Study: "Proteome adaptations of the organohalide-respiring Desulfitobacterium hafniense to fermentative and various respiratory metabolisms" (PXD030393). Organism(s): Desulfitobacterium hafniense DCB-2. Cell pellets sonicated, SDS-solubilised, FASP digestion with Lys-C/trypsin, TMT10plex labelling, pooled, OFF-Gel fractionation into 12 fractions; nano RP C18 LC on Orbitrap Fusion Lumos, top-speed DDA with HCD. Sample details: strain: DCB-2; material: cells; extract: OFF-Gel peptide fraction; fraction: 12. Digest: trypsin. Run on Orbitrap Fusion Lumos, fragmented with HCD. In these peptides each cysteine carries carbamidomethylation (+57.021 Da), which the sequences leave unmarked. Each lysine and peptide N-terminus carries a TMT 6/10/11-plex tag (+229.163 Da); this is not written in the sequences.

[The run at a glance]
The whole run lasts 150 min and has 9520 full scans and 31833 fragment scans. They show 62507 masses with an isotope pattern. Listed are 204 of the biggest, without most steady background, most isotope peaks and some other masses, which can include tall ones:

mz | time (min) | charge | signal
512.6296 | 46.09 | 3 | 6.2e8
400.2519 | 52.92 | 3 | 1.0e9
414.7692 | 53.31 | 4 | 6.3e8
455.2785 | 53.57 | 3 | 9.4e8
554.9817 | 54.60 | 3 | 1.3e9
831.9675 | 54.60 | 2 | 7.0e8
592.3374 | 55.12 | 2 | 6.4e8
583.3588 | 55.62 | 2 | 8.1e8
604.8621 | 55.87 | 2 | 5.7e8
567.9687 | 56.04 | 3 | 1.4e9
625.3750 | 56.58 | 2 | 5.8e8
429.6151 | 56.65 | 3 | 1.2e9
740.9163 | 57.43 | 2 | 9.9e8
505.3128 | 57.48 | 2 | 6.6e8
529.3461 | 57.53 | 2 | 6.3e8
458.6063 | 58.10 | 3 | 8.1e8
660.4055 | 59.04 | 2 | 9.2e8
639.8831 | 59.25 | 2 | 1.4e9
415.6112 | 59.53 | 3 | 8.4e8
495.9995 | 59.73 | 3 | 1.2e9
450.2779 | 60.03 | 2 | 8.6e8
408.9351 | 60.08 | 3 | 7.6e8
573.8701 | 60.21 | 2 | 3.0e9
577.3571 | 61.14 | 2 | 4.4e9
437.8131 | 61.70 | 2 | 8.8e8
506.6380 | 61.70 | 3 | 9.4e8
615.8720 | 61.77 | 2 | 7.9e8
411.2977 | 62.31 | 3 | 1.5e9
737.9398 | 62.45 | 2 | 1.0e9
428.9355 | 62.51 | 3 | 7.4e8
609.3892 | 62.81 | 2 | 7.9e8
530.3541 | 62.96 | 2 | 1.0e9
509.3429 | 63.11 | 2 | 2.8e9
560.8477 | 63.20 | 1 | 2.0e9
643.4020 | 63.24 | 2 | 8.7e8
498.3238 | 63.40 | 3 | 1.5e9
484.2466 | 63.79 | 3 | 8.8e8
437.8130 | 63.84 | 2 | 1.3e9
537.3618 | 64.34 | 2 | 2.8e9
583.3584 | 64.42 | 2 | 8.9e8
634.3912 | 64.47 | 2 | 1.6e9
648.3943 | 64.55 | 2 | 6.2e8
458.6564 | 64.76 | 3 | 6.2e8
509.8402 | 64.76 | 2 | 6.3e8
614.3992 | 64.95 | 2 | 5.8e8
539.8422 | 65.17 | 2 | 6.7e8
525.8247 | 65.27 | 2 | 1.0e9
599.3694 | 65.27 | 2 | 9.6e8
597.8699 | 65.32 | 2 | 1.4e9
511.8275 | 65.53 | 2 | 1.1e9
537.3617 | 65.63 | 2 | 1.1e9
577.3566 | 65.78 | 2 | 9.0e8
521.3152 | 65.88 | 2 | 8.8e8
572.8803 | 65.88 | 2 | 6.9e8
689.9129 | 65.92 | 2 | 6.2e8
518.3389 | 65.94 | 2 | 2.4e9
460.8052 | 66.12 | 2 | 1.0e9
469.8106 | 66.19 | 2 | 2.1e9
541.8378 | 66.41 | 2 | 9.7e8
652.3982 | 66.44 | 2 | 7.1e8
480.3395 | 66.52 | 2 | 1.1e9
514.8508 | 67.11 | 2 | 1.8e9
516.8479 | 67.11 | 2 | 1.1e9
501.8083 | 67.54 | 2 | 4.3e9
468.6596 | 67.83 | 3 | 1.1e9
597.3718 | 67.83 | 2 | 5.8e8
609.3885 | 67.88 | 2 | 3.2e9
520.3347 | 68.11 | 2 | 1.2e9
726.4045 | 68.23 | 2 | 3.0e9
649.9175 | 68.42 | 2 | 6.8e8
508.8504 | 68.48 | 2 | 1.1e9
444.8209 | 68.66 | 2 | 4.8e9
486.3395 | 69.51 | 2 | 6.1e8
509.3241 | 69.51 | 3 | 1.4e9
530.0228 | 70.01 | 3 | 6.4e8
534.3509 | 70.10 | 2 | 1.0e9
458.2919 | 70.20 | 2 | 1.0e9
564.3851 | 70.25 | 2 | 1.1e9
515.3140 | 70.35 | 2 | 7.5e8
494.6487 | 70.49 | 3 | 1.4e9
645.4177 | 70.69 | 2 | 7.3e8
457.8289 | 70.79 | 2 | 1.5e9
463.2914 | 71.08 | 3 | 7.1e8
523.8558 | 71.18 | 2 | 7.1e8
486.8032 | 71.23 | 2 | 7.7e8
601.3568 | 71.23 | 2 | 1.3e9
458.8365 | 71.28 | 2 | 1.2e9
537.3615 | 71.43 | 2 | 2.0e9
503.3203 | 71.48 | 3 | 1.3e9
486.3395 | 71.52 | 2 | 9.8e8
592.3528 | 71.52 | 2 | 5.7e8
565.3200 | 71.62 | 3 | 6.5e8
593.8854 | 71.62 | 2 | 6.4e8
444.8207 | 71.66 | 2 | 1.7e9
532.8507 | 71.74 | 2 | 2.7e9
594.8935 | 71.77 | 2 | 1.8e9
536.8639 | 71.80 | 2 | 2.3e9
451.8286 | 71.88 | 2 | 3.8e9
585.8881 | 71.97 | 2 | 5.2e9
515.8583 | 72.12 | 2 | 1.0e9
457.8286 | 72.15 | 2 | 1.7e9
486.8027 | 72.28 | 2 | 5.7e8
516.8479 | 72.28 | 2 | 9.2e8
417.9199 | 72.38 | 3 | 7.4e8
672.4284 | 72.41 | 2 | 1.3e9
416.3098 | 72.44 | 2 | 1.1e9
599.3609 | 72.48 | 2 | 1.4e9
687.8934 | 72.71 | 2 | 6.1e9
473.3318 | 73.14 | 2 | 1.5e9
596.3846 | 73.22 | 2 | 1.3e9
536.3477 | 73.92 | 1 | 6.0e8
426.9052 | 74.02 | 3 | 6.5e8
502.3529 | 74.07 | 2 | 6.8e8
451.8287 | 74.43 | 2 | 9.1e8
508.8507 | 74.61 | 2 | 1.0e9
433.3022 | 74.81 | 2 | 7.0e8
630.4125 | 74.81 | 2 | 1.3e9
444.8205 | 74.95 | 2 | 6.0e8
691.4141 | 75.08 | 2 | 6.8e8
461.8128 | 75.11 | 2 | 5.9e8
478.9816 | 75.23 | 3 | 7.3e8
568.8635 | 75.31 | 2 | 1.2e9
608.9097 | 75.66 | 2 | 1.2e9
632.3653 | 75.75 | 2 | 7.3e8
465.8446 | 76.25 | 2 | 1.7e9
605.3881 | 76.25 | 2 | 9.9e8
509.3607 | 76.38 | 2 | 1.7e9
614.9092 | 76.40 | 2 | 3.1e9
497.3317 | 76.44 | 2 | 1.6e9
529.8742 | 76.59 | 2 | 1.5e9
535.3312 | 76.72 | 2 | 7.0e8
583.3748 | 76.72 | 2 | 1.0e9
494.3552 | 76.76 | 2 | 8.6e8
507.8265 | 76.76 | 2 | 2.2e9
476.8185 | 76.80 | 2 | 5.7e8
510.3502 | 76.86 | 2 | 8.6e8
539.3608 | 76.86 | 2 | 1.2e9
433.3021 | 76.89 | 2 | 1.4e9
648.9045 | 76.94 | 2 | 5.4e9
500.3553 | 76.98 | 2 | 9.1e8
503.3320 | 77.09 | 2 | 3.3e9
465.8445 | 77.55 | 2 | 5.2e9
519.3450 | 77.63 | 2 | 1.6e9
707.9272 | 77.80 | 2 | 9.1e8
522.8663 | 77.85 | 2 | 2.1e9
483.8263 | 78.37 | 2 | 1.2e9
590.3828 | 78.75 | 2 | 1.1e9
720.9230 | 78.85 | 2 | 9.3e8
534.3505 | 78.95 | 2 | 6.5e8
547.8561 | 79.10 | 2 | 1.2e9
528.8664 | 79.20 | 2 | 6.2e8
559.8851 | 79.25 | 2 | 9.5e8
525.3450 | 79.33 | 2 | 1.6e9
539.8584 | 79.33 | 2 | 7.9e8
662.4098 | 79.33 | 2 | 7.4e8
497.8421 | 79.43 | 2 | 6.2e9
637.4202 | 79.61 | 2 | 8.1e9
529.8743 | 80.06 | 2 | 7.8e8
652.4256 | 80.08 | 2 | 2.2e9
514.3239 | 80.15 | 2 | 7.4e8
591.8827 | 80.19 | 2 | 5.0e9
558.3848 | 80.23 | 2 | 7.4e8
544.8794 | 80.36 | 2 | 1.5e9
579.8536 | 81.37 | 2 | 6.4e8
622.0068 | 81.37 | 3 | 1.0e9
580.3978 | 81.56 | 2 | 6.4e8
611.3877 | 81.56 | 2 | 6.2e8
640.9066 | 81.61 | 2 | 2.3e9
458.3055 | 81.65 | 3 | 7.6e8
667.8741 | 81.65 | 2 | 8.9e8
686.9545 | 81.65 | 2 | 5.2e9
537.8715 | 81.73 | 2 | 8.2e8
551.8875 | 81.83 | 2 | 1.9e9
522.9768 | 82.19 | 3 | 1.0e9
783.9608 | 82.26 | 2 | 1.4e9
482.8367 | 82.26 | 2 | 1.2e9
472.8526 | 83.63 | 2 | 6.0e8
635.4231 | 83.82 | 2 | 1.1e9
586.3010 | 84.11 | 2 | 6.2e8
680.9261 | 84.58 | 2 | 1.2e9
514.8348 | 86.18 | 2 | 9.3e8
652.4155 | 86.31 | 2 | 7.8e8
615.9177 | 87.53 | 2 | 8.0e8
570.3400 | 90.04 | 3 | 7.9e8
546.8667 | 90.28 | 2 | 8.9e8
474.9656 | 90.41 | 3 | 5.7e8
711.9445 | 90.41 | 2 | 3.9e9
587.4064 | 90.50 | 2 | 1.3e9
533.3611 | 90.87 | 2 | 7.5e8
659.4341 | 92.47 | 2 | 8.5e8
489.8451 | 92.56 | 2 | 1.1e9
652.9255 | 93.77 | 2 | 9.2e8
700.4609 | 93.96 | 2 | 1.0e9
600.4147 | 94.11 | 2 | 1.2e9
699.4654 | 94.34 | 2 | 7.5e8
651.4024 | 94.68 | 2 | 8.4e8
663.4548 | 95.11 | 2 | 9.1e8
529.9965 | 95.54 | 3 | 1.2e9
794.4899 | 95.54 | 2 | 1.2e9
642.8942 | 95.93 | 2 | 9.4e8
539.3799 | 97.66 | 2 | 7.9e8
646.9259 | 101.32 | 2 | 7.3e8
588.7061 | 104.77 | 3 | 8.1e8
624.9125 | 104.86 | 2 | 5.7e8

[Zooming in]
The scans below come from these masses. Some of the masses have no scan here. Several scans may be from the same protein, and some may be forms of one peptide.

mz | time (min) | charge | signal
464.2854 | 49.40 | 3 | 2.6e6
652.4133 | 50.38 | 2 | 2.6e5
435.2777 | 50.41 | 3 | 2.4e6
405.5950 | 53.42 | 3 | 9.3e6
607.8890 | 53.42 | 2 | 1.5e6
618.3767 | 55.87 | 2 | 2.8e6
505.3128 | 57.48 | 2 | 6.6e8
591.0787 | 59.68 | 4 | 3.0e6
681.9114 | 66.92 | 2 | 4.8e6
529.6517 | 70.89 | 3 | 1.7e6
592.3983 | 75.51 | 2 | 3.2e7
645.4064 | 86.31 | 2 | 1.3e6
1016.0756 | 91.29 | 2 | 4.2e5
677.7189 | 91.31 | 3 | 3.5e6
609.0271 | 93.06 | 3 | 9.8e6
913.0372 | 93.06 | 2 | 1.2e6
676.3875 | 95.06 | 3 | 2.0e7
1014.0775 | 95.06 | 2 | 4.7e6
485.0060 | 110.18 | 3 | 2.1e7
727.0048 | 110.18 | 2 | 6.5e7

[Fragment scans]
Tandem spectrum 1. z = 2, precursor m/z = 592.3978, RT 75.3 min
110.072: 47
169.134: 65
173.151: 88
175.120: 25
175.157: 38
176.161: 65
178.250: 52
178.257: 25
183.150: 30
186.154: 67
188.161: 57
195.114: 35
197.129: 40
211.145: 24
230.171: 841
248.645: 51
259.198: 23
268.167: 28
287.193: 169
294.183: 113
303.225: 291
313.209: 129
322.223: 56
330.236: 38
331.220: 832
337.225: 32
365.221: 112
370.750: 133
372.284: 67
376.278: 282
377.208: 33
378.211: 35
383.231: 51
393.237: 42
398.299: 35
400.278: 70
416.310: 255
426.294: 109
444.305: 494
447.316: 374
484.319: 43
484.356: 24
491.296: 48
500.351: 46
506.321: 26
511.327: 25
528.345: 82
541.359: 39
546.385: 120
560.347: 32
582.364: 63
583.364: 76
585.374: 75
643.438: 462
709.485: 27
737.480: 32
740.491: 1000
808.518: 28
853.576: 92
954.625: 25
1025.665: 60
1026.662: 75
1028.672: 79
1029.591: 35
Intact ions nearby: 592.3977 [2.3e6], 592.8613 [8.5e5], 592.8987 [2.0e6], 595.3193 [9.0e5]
Annotation: 740.491: y5, 230.171: whole tag, 331.220: b1, 444.305: b2, 643.438: y4, 447.316: y2, 303.225: a1, 376.278: y1, 416.310: a2, 370.750: y5 2+, 546.385: y3, 294.183: internal PPV, 365.221: internal PPVA, 426.294: b2-H2O, 853.576: y6, 169.134: internal PV-CO, 322.223: y4 2+, 197.129: internal PV, 541.359: b3, 195.114: internal PP, 737.480: b5, 183.150: internal LP-CO, 808.518: b6, 268.167: internal PVA, 709.485: a5, 211.145: internal LP
Best hit: TLPPVAK (99%)
Protein: Iron-sulfur cluster binding protein (Dhaf_3260, B8G1M6)

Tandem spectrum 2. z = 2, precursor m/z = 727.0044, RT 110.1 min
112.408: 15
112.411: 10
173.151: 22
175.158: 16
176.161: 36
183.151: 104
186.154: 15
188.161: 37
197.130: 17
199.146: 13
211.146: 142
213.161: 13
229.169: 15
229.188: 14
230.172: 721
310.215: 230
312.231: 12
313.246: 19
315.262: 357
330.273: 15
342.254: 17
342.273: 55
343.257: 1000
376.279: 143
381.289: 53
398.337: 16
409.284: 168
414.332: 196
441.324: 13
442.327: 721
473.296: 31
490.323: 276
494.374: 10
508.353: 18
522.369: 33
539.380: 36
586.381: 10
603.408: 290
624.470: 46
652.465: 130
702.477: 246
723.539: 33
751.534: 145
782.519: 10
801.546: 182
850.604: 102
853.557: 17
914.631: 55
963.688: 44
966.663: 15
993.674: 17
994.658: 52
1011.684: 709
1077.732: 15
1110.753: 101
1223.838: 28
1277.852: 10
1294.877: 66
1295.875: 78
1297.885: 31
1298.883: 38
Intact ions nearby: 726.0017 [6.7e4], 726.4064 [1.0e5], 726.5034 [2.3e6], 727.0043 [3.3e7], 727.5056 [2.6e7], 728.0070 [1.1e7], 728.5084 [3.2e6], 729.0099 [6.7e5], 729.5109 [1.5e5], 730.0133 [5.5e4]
Annotation: 343.257: b1, 230.172: whole tag, 442.327: b2, 1011.684: y7, 315.262: a1, 603.408: y3, 490.323: y2, 702.477: y4, 310.215: internal VPI, 414.332: a2, 801.546: y5, 409.284: internal VPIV, 751.534: b5, 376.279: y1, 211.146: internal PI, 652.465: b4, 183.151: internal PI-CO, 850.604: b6, 1110.753: y8, 914.631: y6, 994.658: y7-NH3, 624.470: a4, 963.688: b7, 539.380: b3, 723.539: a5, 522.369: internal PIVVI, 473.296: y2-NH3, 197.130: internal VP, 1077.732: b8, 199.146: internal VV, 213.161: internal IV, 312.231: internal IVV, 586.381: y3-NH3
Best hit: LVPIVVINK (99%)
Protein: Large ribosomal subunit assembly factor BipA (bipA, B8FWE0)

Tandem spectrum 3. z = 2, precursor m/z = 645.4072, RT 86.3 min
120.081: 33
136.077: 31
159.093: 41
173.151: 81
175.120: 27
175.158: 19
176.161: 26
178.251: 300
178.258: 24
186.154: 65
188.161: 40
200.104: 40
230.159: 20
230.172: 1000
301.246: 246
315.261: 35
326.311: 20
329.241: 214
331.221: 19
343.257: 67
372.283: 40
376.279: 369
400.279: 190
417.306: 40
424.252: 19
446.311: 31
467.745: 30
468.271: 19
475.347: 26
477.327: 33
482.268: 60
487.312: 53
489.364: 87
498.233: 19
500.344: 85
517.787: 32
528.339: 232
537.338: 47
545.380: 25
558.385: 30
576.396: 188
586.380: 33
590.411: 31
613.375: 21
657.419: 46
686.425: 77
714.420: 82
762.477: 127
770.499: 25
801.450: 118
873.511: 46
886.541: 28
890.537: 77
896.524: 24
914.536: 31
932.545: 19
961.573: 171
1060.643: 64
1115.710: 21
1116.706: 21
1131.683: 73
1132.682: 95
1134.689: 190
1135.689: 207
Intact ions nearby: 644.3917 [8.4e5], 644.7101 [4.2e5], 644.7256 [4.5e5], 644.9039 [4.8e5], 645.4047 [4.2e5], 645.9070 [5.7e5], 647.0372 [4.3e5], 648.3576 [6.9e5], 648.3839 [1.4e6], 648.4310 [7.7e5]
Annotation: 230.172: whole tag, 376.279: y1, 301.246: a1, 528.339: b3, 329.241: b1, 400.279: b2, 576.396: y3, 961.573: y6, 762.477: y4, 801.450: b5, 489.364: y2, 500.344: a3, 714.420: b4, 890.537: y5, 686.425: a4, 873.511: y5-NH3, 159.093: W immonium, 200.104: internal AQ, 372.283: a2, 914.536: b6, 558.385: y3-H2O, 886.541: a6, 896.524: b6-H2O
Best hit: VAQWSIK (99%)
Protein: Metal dependent phosphohydrolase (Dhaf_0459, B8G203)

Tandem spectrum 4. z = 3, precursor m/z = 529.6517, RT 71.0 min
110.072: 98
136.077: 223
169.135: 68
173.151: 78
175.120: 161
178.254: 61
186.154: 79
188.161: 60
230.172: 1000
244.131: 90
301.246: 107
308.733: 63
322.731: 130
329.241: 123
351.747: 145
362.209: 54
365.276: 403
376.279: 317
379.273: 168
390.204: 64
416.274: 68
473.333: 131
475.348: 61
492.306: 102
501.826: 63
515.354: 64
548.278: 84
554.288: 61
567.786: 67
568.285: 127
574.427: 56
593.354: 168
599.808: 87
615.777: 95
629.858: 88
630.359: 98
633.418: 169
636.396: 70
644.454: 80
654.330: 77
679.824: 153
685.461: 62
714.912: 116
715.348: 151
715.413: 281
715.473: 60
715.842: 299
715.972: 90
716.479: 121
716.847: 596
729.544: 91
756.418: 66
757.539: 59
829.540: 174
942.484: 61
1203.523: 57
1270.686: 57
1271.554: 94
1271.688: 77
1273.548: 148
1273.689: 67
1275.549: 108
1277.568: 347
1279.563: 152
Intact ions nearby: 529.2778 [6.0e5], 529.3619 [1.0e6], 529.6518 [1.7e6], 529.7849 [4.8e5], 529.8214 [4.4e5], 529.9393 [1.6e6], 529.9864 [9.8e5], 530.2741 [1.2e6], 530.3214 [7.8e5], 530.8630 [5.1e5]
Annotation: 230.172: whole tag, 136.077: Y immonium, 593.354: b3, 175.120: y1, 351.747: y4 2+, 329.241: b1, 301.246: a1, 492.306: b2, 630.359: y8 2+ 13C, 629.858: y8 2+, 756.418: b4, 515.354: y2-NH3, 685.461: y4-NH3, 942.484: b6
Best hit: VYTYEGLKR (99%)
Protein: Large ribosomal subunit assembly factor BipA (bipA, B8FWE0)

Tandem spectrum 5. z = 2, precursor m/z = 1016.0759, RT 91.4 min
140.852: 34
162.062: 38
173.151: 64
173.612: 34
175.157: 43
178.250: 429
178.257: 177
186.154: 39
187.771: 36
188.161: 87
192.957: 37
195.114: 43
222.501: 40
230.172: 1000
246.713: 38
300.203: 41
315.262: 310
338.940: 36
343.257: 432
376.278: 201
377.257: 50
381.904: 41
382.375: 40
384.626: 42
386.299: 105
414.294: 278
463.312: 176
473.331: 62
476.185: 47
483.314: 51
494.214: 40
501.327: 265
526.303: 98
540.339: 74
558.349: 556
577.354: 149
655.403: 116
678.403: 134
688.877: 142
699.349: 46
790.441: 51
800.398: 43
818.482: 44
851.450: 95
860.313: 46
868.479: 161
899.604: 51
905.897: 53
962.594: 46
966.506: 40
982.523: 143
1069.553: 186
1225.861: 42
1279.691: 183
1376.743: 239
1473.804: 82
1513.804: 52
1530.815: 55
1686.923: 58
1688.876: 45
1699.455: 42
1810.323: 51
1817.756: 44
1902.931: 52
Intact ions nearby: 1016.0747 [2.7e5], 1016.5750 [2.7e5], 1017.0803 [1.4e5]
Annotation: 230.172: whole tag, 558.349: b4, 343.257: b1, 315.262: a1, 414.294: b2, 501.327: b3, 1376.743: y10, 376.278: y1, 1069.553: y7, 1279.691: y9, 463.312: y2, 868.479: y5, 577.354: y3, 982.523: y6, 688.877: y10 2+, 678.403: y4, 655.403: b5, 386.299: a2, 851.450: y5-NH3, 1473.804: y11, 540.339: b4-H2O, 473.331: a3, 1530.815: y12, 1513.804: y12-NH3, 483.314: b3-H2O, 962.594: b8, 699.349: internal PPLSNW[+3.9949], 195.114: internal PP
Best hit: IASGPPPLSNW[+3.9949]TNSK (90%)
Protein: Iron-sulfur cluster binding protein (Dhaf_3260, B8G1M6)

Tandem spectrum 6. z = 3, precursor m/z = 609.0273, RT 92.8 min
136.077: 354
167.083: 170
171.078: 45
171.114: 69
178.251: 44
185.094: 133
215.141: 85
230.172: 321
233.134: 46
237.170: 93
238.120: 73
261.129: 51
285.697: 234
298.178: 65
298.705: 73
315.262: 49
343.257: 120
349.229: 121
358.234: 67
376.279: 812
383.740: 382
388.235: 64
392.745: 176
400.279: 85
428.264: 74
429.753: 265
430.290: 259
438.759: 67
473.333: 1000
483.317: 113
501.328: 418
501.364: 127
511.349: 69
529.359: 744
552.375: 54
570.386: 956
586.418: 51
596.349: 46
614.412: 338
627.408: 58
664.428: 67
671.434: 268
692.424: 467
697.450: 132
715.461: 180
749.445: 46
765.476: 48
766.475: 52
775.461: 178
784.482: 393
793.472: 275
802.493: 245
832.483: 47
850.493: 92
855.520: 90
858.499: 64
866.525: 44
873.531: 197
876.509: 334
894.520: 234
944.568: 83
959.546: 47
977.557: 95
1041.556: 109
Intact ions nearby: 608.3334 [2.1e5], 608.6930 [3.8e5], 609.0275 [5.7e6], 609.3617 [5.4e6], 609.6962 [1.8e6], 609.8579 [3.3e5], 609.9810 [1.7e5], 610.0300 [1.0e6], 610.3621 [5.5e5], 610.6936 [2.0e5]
Annotation: 473.333: y2, 570.386: y3, 376.279: y1, 529.359: b3, 692.424: b4, 136.077: Y immonium, 876.509: b6-H2O, 230.172: whole tag, 793.472: b5, 671.434: y4, 430.290: b2, 894.520: b6, 285.697: y3 2+, 775.461: b5-H2O, 501.364: a3, 343.257: b1, 1041.556: b7, 977.557: b7-CH4SO, 237.170: y2 2+, 215.141: internal IT, 511.349: b3-H2O, 664.428: a4, 552.375: y3-H2O, 261.129: internal M[+15.9949]I, 315.262: a1, 765.476: a5, 233.134: internal M[+15.9949]I-CO, 866.525: a6
Best hit: LSVYTTM[+15.9949]ITPPK (99%)
Protein: Iron-sulfur cluster binding protein (Dhaf_3260, B8G1M6)

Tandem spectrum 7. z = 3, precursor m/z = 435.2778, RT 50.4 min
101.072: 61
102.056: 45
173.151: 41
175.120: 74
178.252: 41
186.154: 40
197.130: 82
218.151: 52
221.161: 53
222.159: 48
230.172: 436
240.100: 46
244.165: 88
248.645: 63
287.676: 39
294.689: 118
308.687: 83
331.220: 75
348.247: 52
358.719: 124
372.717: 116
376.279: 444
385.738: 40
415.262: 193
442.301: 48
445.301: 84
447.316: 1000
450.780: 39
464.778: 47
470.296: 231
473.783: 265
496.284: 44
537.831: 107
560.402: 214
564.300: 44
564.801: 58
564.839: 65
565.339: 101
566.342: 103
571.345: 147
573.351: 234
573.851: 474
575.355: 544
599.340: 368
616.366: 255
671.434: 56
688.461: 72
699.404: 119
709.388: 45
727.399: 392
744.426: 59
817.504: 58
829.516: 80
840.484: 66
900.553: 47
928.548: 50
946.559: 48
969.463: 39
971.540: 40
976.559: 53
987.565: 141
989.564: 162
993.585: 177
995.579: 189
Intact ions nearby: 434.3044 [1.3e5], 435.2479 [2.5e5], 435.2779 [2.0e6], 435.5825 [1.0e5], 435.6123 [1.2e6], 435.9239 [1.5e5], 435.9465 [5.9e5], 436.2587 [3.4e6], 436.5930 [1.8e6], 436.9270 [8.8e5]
Annotation: 447.316: y2, 376.279: y1, 230.172: whole tag, 727.399: b4-NH3, 599.340: b3-NH3, 616.366: b3, 470.296: b2-NH3, 560.402: y3, 372.717: b4 2+, 244.165: b2 2+, 308.687: b3 2+, 331.220: b1, 688.461: y4, 840.484: b5-NH3, 101.072: Q immonium, 744.426: b4, 817.504: y5, 671.434: y4-NH3, 928.548: b6, 900.553: a6, 464.778: b6 2+, 102.056: E immonium
Best hit: TREQIAK (99%)
Protein: Iron-sulfur cluster binding protein (Dhaf_3260, B8G1M6)

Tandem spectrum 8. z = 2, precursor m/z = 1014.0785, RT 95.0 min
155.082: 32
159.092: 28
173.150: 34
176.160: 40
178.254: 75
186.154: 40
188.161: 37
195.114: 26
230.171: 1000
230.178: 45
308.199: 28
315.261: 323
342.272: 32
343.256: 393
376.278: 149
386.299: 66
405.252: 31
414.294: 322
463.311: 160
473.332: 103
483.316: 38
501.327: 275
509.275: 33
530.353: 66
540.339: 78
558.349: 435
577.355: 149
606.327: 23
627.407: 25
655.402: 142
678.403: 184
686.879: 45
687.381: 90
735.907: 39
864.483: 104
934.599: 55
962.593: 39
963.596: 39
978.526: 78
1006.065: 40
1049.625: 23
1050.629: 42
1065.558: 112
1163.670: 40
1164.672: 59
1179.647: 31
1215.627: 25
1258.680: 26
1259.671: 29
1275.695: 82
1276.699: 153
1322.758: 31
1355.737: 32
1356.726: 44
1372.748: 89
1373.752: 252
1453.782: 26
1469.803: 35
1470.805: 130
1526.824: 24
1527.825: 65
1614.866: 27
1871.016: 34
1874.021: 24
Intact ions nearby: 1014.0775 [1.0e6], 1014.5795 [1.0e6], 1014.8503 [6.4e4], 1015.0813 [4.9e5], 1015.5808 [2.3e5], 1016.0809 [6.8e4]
Compared with scan 5, this peptide measures about 3.99 Da lighter. The peaks in common include that scan's b3, b4, b5, b8, y1, y2, y3 and y4. Shifted by that mass: that scan's y5 to 864.483, y6 to 978.526, y7 to 1065.558, y9 to 1275.695, y10 to 1372.748.
Annotation: 230.171: whole tag, 558.349: b4, 343.256: b1, 315.261: a1, 414.294: b2, 501.327: b3, 678.403: y4, 463.311: y2, 577.355: y3, 376.278: y1, 655.402: b5, 1065.558: y7, 864.483: y5, 473.332: a3, 1372.748: y10, 1275.695: y9, 540.339: b4-H2O, 978.526: y6, 386.299: a2, 530.353: a4, 934.599: a8, 686.879: y10 2+, 1163.670: b10, 963.596: b8 13C, 962.593: b8, 483.316: b3-H2O, 1469.803: y11, 509.275: internal PPLSN, 155.082: internal GP, 405.252: internal PPPL, 159.092: W immonium, 308.199: internal PPL, 1258.680: y9-NH3, 195.114: internal PP, 627.407: a5, 1526.824: y12, 606.327: internal PPPLSN, 1049.625: b9
Best hit: IASGPPPLSNWTNSK (99%)
Protein: Iron-sulfur cluster binding protein (Dhaf_3260, B8G1M6)

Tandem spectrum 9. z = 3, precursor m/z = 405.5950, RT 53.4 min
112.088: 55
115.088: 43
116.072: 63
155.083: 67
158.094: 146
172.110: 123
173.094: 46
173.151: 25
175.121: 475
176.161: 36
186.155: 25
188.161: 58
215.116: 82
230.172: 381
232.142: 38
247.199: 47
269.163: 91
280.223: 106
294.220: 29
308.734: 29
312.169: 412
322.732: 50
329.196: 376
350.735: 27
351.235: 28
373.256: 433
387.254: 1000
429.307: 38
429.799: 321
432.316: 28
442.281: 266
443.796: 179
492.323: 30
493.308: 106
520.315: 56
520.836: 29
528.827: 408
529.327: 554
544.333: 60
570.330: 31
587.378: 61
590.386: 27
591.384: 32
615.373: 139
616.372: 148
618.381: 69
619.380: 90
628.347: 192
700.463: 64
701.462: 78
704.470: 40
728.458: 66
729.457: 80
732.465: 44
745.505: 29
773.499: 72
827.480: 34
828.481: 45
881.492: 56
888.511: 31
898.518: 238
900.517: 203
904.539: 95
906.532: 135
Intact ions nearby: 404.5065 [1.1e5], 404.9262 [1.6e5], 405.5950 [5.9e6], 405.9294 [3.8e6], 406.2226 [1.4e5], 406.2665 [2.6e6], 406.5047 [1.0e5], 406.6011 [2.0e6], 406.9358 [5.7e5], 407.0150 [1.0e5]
Annotation: 387.254: b3 2+, 175.121: y1, 312.169: y3-NH3, 230.172: whole tag, 329.196: y3, 442.281: y4, 628.347: y6, 443.796: b4 2+, 158.094: y1-NH3, 215.116: y2-NH3, 773.499: b3, 155.083: internal PG, 112.088: R-NH3 immonium, 322.732: b2 2+, 232.142: y2, 492.323: b5 2+, 745.505: a3, 294.220: b1 2+, 520.836: b6 2+
Best hit: KGEIPGR (99%)
Protein: Large ribosomal subunit assembly factor BipA (bipA, B8FWE0)

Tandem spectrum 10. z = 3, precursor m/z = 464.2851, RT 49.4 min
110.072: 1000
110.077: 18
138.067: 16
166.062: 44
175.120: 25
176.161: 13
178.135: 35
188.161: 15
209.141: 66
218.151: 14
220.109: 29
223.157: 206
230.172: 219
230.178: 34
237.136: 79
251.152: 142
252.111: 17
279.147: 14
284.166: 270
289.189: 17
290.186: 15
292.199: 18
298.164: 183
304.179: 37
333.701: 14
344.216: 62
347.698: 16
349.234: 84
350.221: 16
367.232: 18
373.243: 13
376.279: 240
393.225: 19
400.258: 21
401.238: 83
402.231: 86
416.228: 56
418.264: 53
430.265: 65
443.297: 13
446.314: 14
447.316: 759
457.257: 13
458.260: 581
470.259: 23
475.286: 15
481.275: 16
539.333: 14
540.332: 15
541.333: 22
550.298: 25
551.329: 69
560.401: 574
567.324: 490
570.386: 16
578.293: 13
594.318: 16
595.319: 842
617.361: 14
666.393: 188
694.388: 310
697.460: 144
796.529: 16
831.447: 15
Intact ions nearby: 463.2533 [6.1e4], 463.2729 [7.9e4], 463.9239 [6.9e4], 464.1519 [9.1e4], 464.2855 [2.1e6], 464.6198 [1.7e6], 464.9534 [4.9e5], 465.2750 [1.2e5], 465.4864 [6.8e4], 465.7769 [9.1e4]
Annotation: 110.072: H immonium, 595.319: b4, 447.316: y2, 458.260: b3, 560.401: y3, 567.324: a4, 694.388: b5, 376.279: y1, 230.172: whole tag, 223.157: internal HL-CO, 666.393: a5, 298.164: b4 2+, 697.460: y4, 251.152: internal HL, 349.234: y4 2+, 401.238: b2, 237.136: internal HV, 209.141: internal HV-CO, 430.265: a3, 344.216: b1, 416.228: b6 2+, 252.111: internal GGH, 796.529: y5, 350.221: internal VHL, 347.698: b5 2+, 831.447: b6, 578.293: b4-NH3, 373.243: a2
Best hit: NGGHVHLAK (99%)
Protein: Iron-sulfur cluster binding protein (Dhaf_3260, B8G1M6)

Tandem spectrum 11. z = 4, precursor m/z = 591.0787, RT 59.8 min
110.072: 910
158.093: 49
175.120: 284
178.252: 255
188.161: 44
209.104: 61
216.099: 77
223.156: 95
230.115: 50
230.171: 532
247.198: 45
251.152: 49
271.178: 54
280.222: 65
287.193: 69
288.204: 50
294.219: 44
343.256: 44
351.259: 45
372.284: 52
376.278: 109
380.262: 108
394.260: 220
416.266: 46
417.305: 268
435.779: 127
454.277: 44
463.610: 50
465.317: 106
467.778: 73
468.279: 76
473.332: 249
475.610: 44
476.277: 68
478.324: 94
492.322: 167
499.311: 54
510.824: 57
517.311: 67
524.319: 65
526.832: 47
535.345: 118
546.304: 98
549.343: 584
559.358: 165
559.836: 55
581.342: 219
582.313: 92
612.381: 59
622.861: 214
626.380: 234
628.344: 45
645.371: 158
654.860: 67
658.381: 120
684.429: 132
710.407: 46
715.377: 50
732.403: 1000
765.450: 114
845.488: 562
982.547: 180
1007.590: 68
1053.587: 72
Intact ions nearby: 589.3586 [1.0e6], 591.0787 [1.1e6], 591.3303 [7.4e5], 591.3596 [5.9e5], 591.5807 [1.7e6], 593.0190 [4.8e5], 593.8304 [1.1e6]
Annotation: 732.403: y6, 110.072: H immonium, 845.488: y7, 230.171: whole tag, 175.120: y1, 394.260: b3 2+, 581.342: b6 2+, 982.547: y8, 645.371: y5, 223.156: internal HI-CO, 216.099: internal SQ, 468.279: b4 2+ 13C, 467.778: b4 2+, 1053.587: y9, 654.860: b7 2+, 517.311: y4, 524.319: b5 2+, 209.104: internal AH, 271.178: y2-NH3, 715.377: y6-NH3, 230.115: internal QT, 288.204: y2, 251.152: internal HI, 158.093: y1-NH3, 416.266: y3, 628.344: y5-NH3, 294.219: b1 2+
Best hit: KAEM[+15.9949]INM[+15.9949]AHISQTQIR (99%)
Protein: Large ribosomal subunit assembly factor BipA (bipA, B8FWE0)

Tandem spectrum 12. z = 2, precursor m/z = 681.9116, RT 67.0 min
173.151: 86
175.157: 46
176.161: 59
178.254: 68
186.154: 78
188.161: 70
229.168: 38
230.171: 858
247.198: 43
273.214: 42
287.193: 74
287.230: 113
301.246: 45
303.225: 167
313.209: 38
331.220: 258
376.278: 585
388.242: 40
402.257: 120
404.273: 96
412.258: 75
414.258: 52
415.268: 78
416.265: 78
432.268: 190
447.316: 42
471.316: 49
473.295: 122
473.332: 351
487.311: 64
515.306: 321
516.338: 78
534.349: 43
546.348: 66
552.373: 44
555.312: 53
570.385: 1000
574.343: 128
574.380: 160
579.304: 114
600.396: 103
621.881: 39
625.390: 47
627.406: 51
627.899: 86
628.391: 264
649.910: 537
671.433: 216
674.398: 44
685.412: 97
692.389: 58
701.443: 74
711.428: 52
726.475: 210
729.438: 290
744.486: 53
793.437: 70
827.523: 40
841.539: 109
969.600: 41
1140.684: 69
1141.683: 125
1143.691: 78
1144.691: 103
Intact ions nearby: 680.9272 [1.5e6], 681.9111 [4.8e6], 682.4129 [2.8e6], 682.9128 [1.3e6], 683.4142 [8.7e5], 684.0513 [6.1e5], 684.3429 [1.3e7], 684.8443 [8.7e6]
Relative to scan 6, this peptide measures about 462.25 Da lighter. The peaks in common include that scan's y1, y2, y3 and y4. Moved by the same mass: scan 6's b5 to 331.220 (b1 here), b6 to 432.268 (b2 here), b7 to 579.304 (b3 here).
Annotation: 570.385: y3, 230.171: whole tag, 376.278: y1, 649.910: parent-CH4SO 2+, 473.332: y2, 515.306: b3-CH4SO, 729.438: b5-CH4SO, 628.391: b4-CH4SO, 331.220: b1, 671.433: y4, 432.268: b2, 303.225: a1, 579.304: b3, 404.273: a2, 793.437: b5, 692.389: b4, 414.258: b2-H2O, 552.373: y3-H2O
Best hit: TTM[+15.9949]ITPPK (99%)
Protein: Iron-sulfur cluster binding protein (Dhaf_3260, B8G1M6)

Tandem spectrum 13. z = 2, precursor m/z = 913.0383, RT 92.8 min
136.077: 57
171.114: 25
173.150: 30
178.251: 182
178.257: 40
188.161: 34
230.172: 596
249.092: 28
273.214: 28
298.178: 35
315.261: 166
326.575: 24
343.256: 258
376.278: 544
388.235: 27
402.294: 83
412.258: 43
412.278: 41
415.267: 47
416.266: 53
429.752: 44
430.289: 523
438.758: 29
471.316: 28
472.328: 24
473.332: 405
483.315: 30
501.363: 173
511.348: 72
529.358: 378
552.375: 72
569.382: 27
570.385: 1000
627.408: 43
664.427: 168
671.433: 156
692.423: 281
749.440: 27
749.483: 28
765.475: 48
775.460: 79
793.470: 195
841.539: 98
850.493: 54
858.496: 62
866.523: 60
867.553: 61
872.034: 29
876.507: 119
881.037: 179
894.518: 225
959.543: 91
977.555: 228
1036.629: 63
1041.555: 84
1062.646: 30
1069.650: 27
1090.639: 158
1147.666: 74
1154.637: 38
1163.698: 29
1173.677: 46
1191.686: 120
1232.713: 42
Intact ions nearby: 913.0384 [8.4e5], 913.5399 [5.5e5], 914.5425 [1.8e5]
The same neutral mass as scan 6, in a different charge state and at about the same time. Recurring here: that scan's b4, b5, b6, b7, y1, y2, y3 and y4.
Annotation: 570.385: y3, 230.172: whole tag, 376.278: y1, 430.289: b2, 473.332: y2, 529.358: b3, 692.423: b4, 343.256: b1, 977.555: b7-CH4SO, 894.518: b6, 793.470: b5, 881.037: parent-CH4SO 2+, 501.363: a3, 664.427: a4, 315.261: a1, 1090.639: b8-CH4SO, 671.433: y4, 1191.686: b9-CH4SO, 876.507: b6-H2O, 1041.555: b7, 402.294: a2, 775.460: b5-H2O, 552.375: y3-H2O, 511.348: b3-H2O, 867.553: y6-CH4SO, 866.523: a6, 136.077: Y immonium, 765.475: a5, 1232.713: y9-CH4SO, 412.278: b2-H2O, 1154.637: b8, 249.092: internal TM[+15.9949], 1069.650: y8-CH4SO
Best hit: LSVYTTM[+15.9949]ITPPK (99%)
Protein: Iron-sulfur cluster binding protein (Dhaf_3260, B8G1M6)

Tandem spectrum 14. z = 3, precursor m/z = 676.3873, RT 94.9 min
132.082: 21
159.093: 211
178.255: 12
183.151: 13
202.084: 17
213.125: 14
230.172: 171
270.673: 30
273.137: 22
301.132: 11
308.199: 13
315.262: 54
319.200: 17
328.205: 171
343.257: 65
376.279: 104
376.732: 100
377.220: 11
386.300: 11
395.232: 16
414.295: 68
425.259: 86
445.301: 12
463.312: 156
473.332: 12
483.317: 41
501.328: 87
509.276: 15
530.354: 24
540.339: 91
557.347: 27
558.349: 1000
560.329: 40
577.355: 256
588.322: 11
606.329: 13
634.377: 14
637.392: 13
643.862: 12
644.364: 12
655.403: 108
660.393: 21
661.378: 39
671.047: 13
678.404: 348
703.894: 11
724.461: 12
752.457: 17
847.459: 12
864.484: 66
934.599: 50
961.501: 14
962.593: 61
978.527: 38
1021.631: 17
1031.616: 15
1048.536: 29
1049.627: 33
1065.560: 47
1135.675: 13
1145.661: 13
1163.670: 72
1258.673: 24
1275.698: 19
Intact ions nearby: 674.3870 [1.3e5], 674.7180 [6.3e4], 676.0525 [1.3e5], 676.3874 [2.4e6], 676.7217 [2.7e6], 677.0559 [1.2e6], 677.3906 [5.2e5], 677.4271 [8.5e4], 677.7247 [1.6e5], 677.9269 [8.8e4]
The same neutral mass as scan 8, in a different charge state and at about the same time. The peaks in common include that scan's y1, y2, y3, y4, y5, y6, y7 and y9.
Annotation: 558.349: b4, 678.404: y4, 577.355: y3, 159.093: W immonium, 230.172: whole tag, 463.312: y2, 655.403: b5, 376.279: y1, 540.339: b4-H2O, 501.328: b3, 1163.670: b10, 414.295: b2, 864.484: y5, 343.257: b1, 962.593: b8, 315.262: a1, 934.599: a8, 1065.560: y7, 483.317: b3-H2O, 560.329: y3-NH3, 661.378: y4-NH3, 978.527: y6, 1049.627: b9, 1048.536: y7-NH3, 530.354: a4, 1258.673: y9-NH3, 273.137: internal NW-CO, 660.393: y4-H2O, 1275.698: y9, 202.084: internal SN, 752.457: b6, 1021.631: a9, 395.232: internal PPLS, 509.276: internal PPLSN, 1031.616: b9-H2O, 961.501: y6-NH3, 1145.661: b10-H2O, 1135.675: a10, 606.329: internal PPPLSN, 308.199: internal PPL, 637.392: b5-H2O, 445.301: y2-H2O, 847.459: y5-NH3, 724.461: a6, 473.332: a3, 301.132: internal NW, 386.300: a2
Best hit: IASGPPPLSNWTNSK (99%)
Protein: Iron-sulfur cluster binding protein (Dhaf_3260, B8G1M6)

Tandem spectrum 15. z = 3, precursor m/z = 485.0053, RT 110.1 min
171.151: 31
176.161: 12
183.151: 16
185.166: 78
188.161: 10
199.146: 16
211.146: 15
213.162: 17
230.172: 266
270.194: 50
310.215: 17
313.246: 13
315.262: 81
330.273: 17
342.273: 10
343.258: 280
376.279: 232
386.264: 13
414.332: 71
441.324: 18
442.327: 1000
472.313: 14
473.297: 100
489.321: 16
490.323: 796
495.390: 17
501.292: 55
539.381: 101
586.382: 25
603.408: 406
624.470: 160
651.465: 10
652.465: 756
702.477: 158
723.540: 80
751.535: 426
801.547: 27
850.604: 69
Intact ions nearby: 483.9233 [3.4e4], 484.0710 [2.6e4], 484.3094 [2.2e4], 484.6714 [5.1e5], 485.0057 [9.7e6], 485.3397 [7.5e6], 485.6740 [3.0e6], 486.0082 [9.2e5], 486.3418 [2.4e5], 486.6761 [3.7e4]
Same neutral mass as scan 2, at another charge and at about the same time. Shared peaks include that scan's b4, b5, b6, y1, y2, y3, y4 and y5.
Annotation: 442.327: b2, 490.323: y2, 652.465: b4, 751.535: b5, 603.408: y3, 343.258: b1, 230.172: whole tag, 376.279: y1, 624.470: a4, 702.477: y4, 539.381: b3, 473.297: y2-NH3, 315.262: a1, 723.540: a5, 185.166: internal IV-CO, 414.332: a2, 850.604: b6, 171.151: internal VV-CO, 801.547: y5, 586.382: y3-NH3, 213.162: internal IV, 310.215: internal VPI, 183.151: internal PI-CO, 199.146: internal VV, 211.146: internal PI, 472.313: y2-H2O
Best hit: LVPIVVINK (99%)
Protein: Large ribosomal subunit assembly factor BipA (bipA, B8FWE0)

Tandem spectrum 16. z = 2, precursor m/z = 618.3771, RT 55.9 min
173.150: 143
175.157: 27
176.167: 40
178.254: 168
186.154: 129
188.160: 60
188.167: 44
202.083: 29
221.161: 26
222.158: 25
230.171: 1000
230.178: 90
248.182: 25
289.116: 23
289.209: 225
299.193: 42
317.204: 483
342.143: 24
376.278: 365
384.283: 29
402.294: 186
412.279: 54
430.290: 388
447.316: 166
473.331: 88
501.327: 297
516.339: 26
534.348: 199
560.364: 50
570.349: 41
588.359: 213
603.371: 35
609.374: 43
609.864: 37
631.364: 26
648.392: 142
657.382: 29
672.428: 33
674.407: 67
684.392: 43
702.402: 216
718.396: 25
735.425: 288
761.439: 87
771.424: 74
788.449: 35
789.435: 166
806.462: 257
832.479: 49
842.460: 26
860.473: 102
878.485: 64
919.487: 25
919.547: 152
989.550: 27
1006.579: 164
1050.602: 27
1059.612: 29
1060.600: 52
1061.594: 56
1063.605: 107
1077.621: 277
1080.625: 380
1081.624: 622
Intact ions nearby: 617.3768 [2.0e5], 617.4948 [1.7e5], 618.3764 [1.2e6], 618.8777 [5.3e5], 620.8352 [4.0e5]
Annotation: 230.171: whole tag, 317.204: b1, 430.290: b2, 376.278: y1, 501.327: b3, 735.425: y5, 806.462: y6, 289.209: a1, 702.402: b5, 588.359: b4, 534.348: y3, 402.294: a2, 447.316: y2, 789.435: b6, 919.547: y7, 648.392: y4, 860.473: b7, 473.331: a3, 761.439: a6, 771.424: b6-H2O, 674.407: a5, 412.279: b2-H2O, 560.364: a4, 832.479: a7, 684.392: b5-H2O, 609.374: parent-H2O 2+, 570.349: b4-H2O, 609.864: parent-NH3 2+, 788.449: y6-H2O, 202.083: internal SN, 842.460: b7-H2O, 516.339: y3-H2O, 631.364: y4-NH3, 718.396: y5-NH3, 289.116: internal SNS
Best hit: SLASNSAK (99%)
Protein: Large ribosomal subunit assembly factor BipA (bipA, B8FWE0)

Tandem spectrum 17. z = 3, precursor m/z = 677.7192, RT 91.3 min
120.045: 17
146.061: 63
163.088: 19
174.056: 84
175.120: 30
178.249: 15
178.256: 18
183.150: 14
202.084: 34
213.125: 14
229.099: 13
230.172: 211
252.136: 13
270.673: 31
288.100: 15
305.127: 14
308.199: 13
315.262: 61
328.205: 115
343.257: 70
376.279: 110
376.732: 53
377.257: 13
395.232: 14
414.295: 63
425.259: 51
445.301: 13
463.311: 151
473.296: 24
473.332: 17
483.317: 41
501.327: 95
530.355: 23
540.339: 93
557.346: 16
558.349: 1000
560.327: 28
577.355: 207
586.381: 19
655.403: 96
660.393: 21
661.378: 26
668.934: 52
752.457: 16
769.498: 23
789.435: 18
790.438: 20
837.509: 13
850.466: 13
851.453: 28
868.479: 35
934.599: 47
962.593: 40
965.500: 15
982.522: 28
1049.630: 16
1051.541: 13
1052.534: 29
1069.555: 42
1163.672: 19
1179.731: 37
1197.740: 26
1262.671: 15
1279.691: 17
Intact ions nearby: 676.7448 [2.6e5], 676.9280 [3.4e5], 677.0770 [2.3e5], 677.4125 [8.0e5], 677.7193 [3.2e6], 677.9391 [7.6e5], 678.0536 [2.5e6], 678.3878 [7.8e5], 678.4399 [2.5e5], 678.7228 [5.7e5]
The same neutral mass as scan 5, in a different charge state and at about the same time. Shared peaks include scan 5's b8, y1, y2, y3, y5, y6, y7 and y9.
Annotation: 558.349: b4, 230.172: whole tag, 577.355: y3, 463.311: y2, 376.279: y1, 655.403: b5, 501.327: b3, 540.339: b4-H2O, 343.257: b1, 414.295: b2, 315.262: a1, 934.599: a8, 1069.555: y7, 483.317: b3-H2O, 962.593: b8, 868.479: y5, 202.084: internal SN, 1052.534: y7-NH3, 560.327: y3-NH3, 851.453: y5-NH3, 982.522: y6, 661.378: y4-NH3, 530.355: a4, 660.393: y4-H2O, 1163.672: b10, 473.332: a3, 1279.691: y9, 752.457: b6, 1049.630: b9, 965.500: y6-NH3, 1262.671: y9-NH3, 305.127: internal NW[+3.9949], 395.232: internal PPLS, 308.199: internal PPL, 445.301: y2-H2O, 1051.541: y7-H2O, 252.136: internal GPP, 850.466: y5-H2O
Best hit: IASGPPPLSNW[+3.9949]TNSK (90%)
Protein: Iron-sulfur cluster binding protein (Dhaf_3260, B8G1M6)

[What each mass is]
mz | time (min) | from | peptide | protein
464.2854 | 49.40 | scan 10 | NGGHVHLAK | Iron-sulfur cluster binding protein (B8G1M6)
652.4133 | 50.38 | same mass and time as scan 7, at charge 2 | TREQIAK | Iron-sulfur cluster binding protein (B8G1M6)
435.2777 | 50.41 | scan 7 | TREQIAK | Iron-sulfur cluster binding protein (B8G1M6)
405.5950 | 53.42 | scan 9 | KGEIPGR | bipA
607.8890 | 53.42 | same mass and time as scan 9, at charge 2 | KGEIPGR | bipA
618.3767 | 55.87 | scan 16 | SLASNSAK | bipA
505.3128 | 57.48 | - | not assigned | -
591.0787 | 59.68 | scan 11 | KAEM[+15.9949]INM[+15.9949]AHISQTQIR | bipA
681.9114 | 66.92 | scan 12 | TTM[+15.9949]ITPPK | Iron-sulfur cluster binding protein (B8G1M6)
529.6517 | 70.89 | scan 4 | VYTYEGLKR | bipA
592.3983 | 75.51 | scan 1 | TLPPVAK | Iron-sulfur cluster binding protein (B8G1M6)
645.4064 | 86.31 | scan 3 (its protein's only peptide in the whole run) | VAQWSIK | Metal dependent phosphohydrolase (B8G203) (rests on one peptide)
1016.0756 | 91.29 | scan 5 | IASGPPPLSNW[+3.9949]TNSK | Iron-sulfur cluster binding protein (B8G1M6)
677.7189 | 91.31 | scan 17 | IASGPPPLSNW[+3.9949]TNSK | Iron-sulfur cluster binding protein (B8G1M6)
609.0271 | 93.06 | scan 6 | LSVYTTM[+15.9949]ITPPK | Iron-sulfur cluster binding protein (B8G1M6)
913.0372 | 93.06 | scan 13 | LSVYTTM[+15.9949]ITPPK | Iron-sulfur cluster binding protein (B8G1M6)
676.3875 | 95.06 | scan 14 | IASGPPPLSNWTNSK | Iron-sulfur cluster binding protein (B8G1M6)
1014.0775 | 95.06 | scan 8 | IASGPPPLSNWTNSK | Iron-sulfur cluster binding protein (B8G1M6)
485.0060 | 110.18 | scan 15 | LVPIVVINK | bipA
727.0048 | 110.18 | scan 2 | LVPIVVINK | bipA

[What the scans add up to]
- Scans 1, 5, 6, 7, 8, 10, 12, 13, 14 and 17: 6 peptides of Iron-sulfur cluster binding protein (Dhaf_3260, B8G1M6). These scans cover residues 79-87, 160-166, 266-277 and 437-458 of its 480 residues.
- Scans 2, 4, 9, 11, 15 and 16: 5 peptides of Large ribosomal subunit assembly factor BipA (bipA, B8FWE0). These scans cover residues 122-130, 255-263, 424-439, 477-483 and 603-610 of its 610 residues.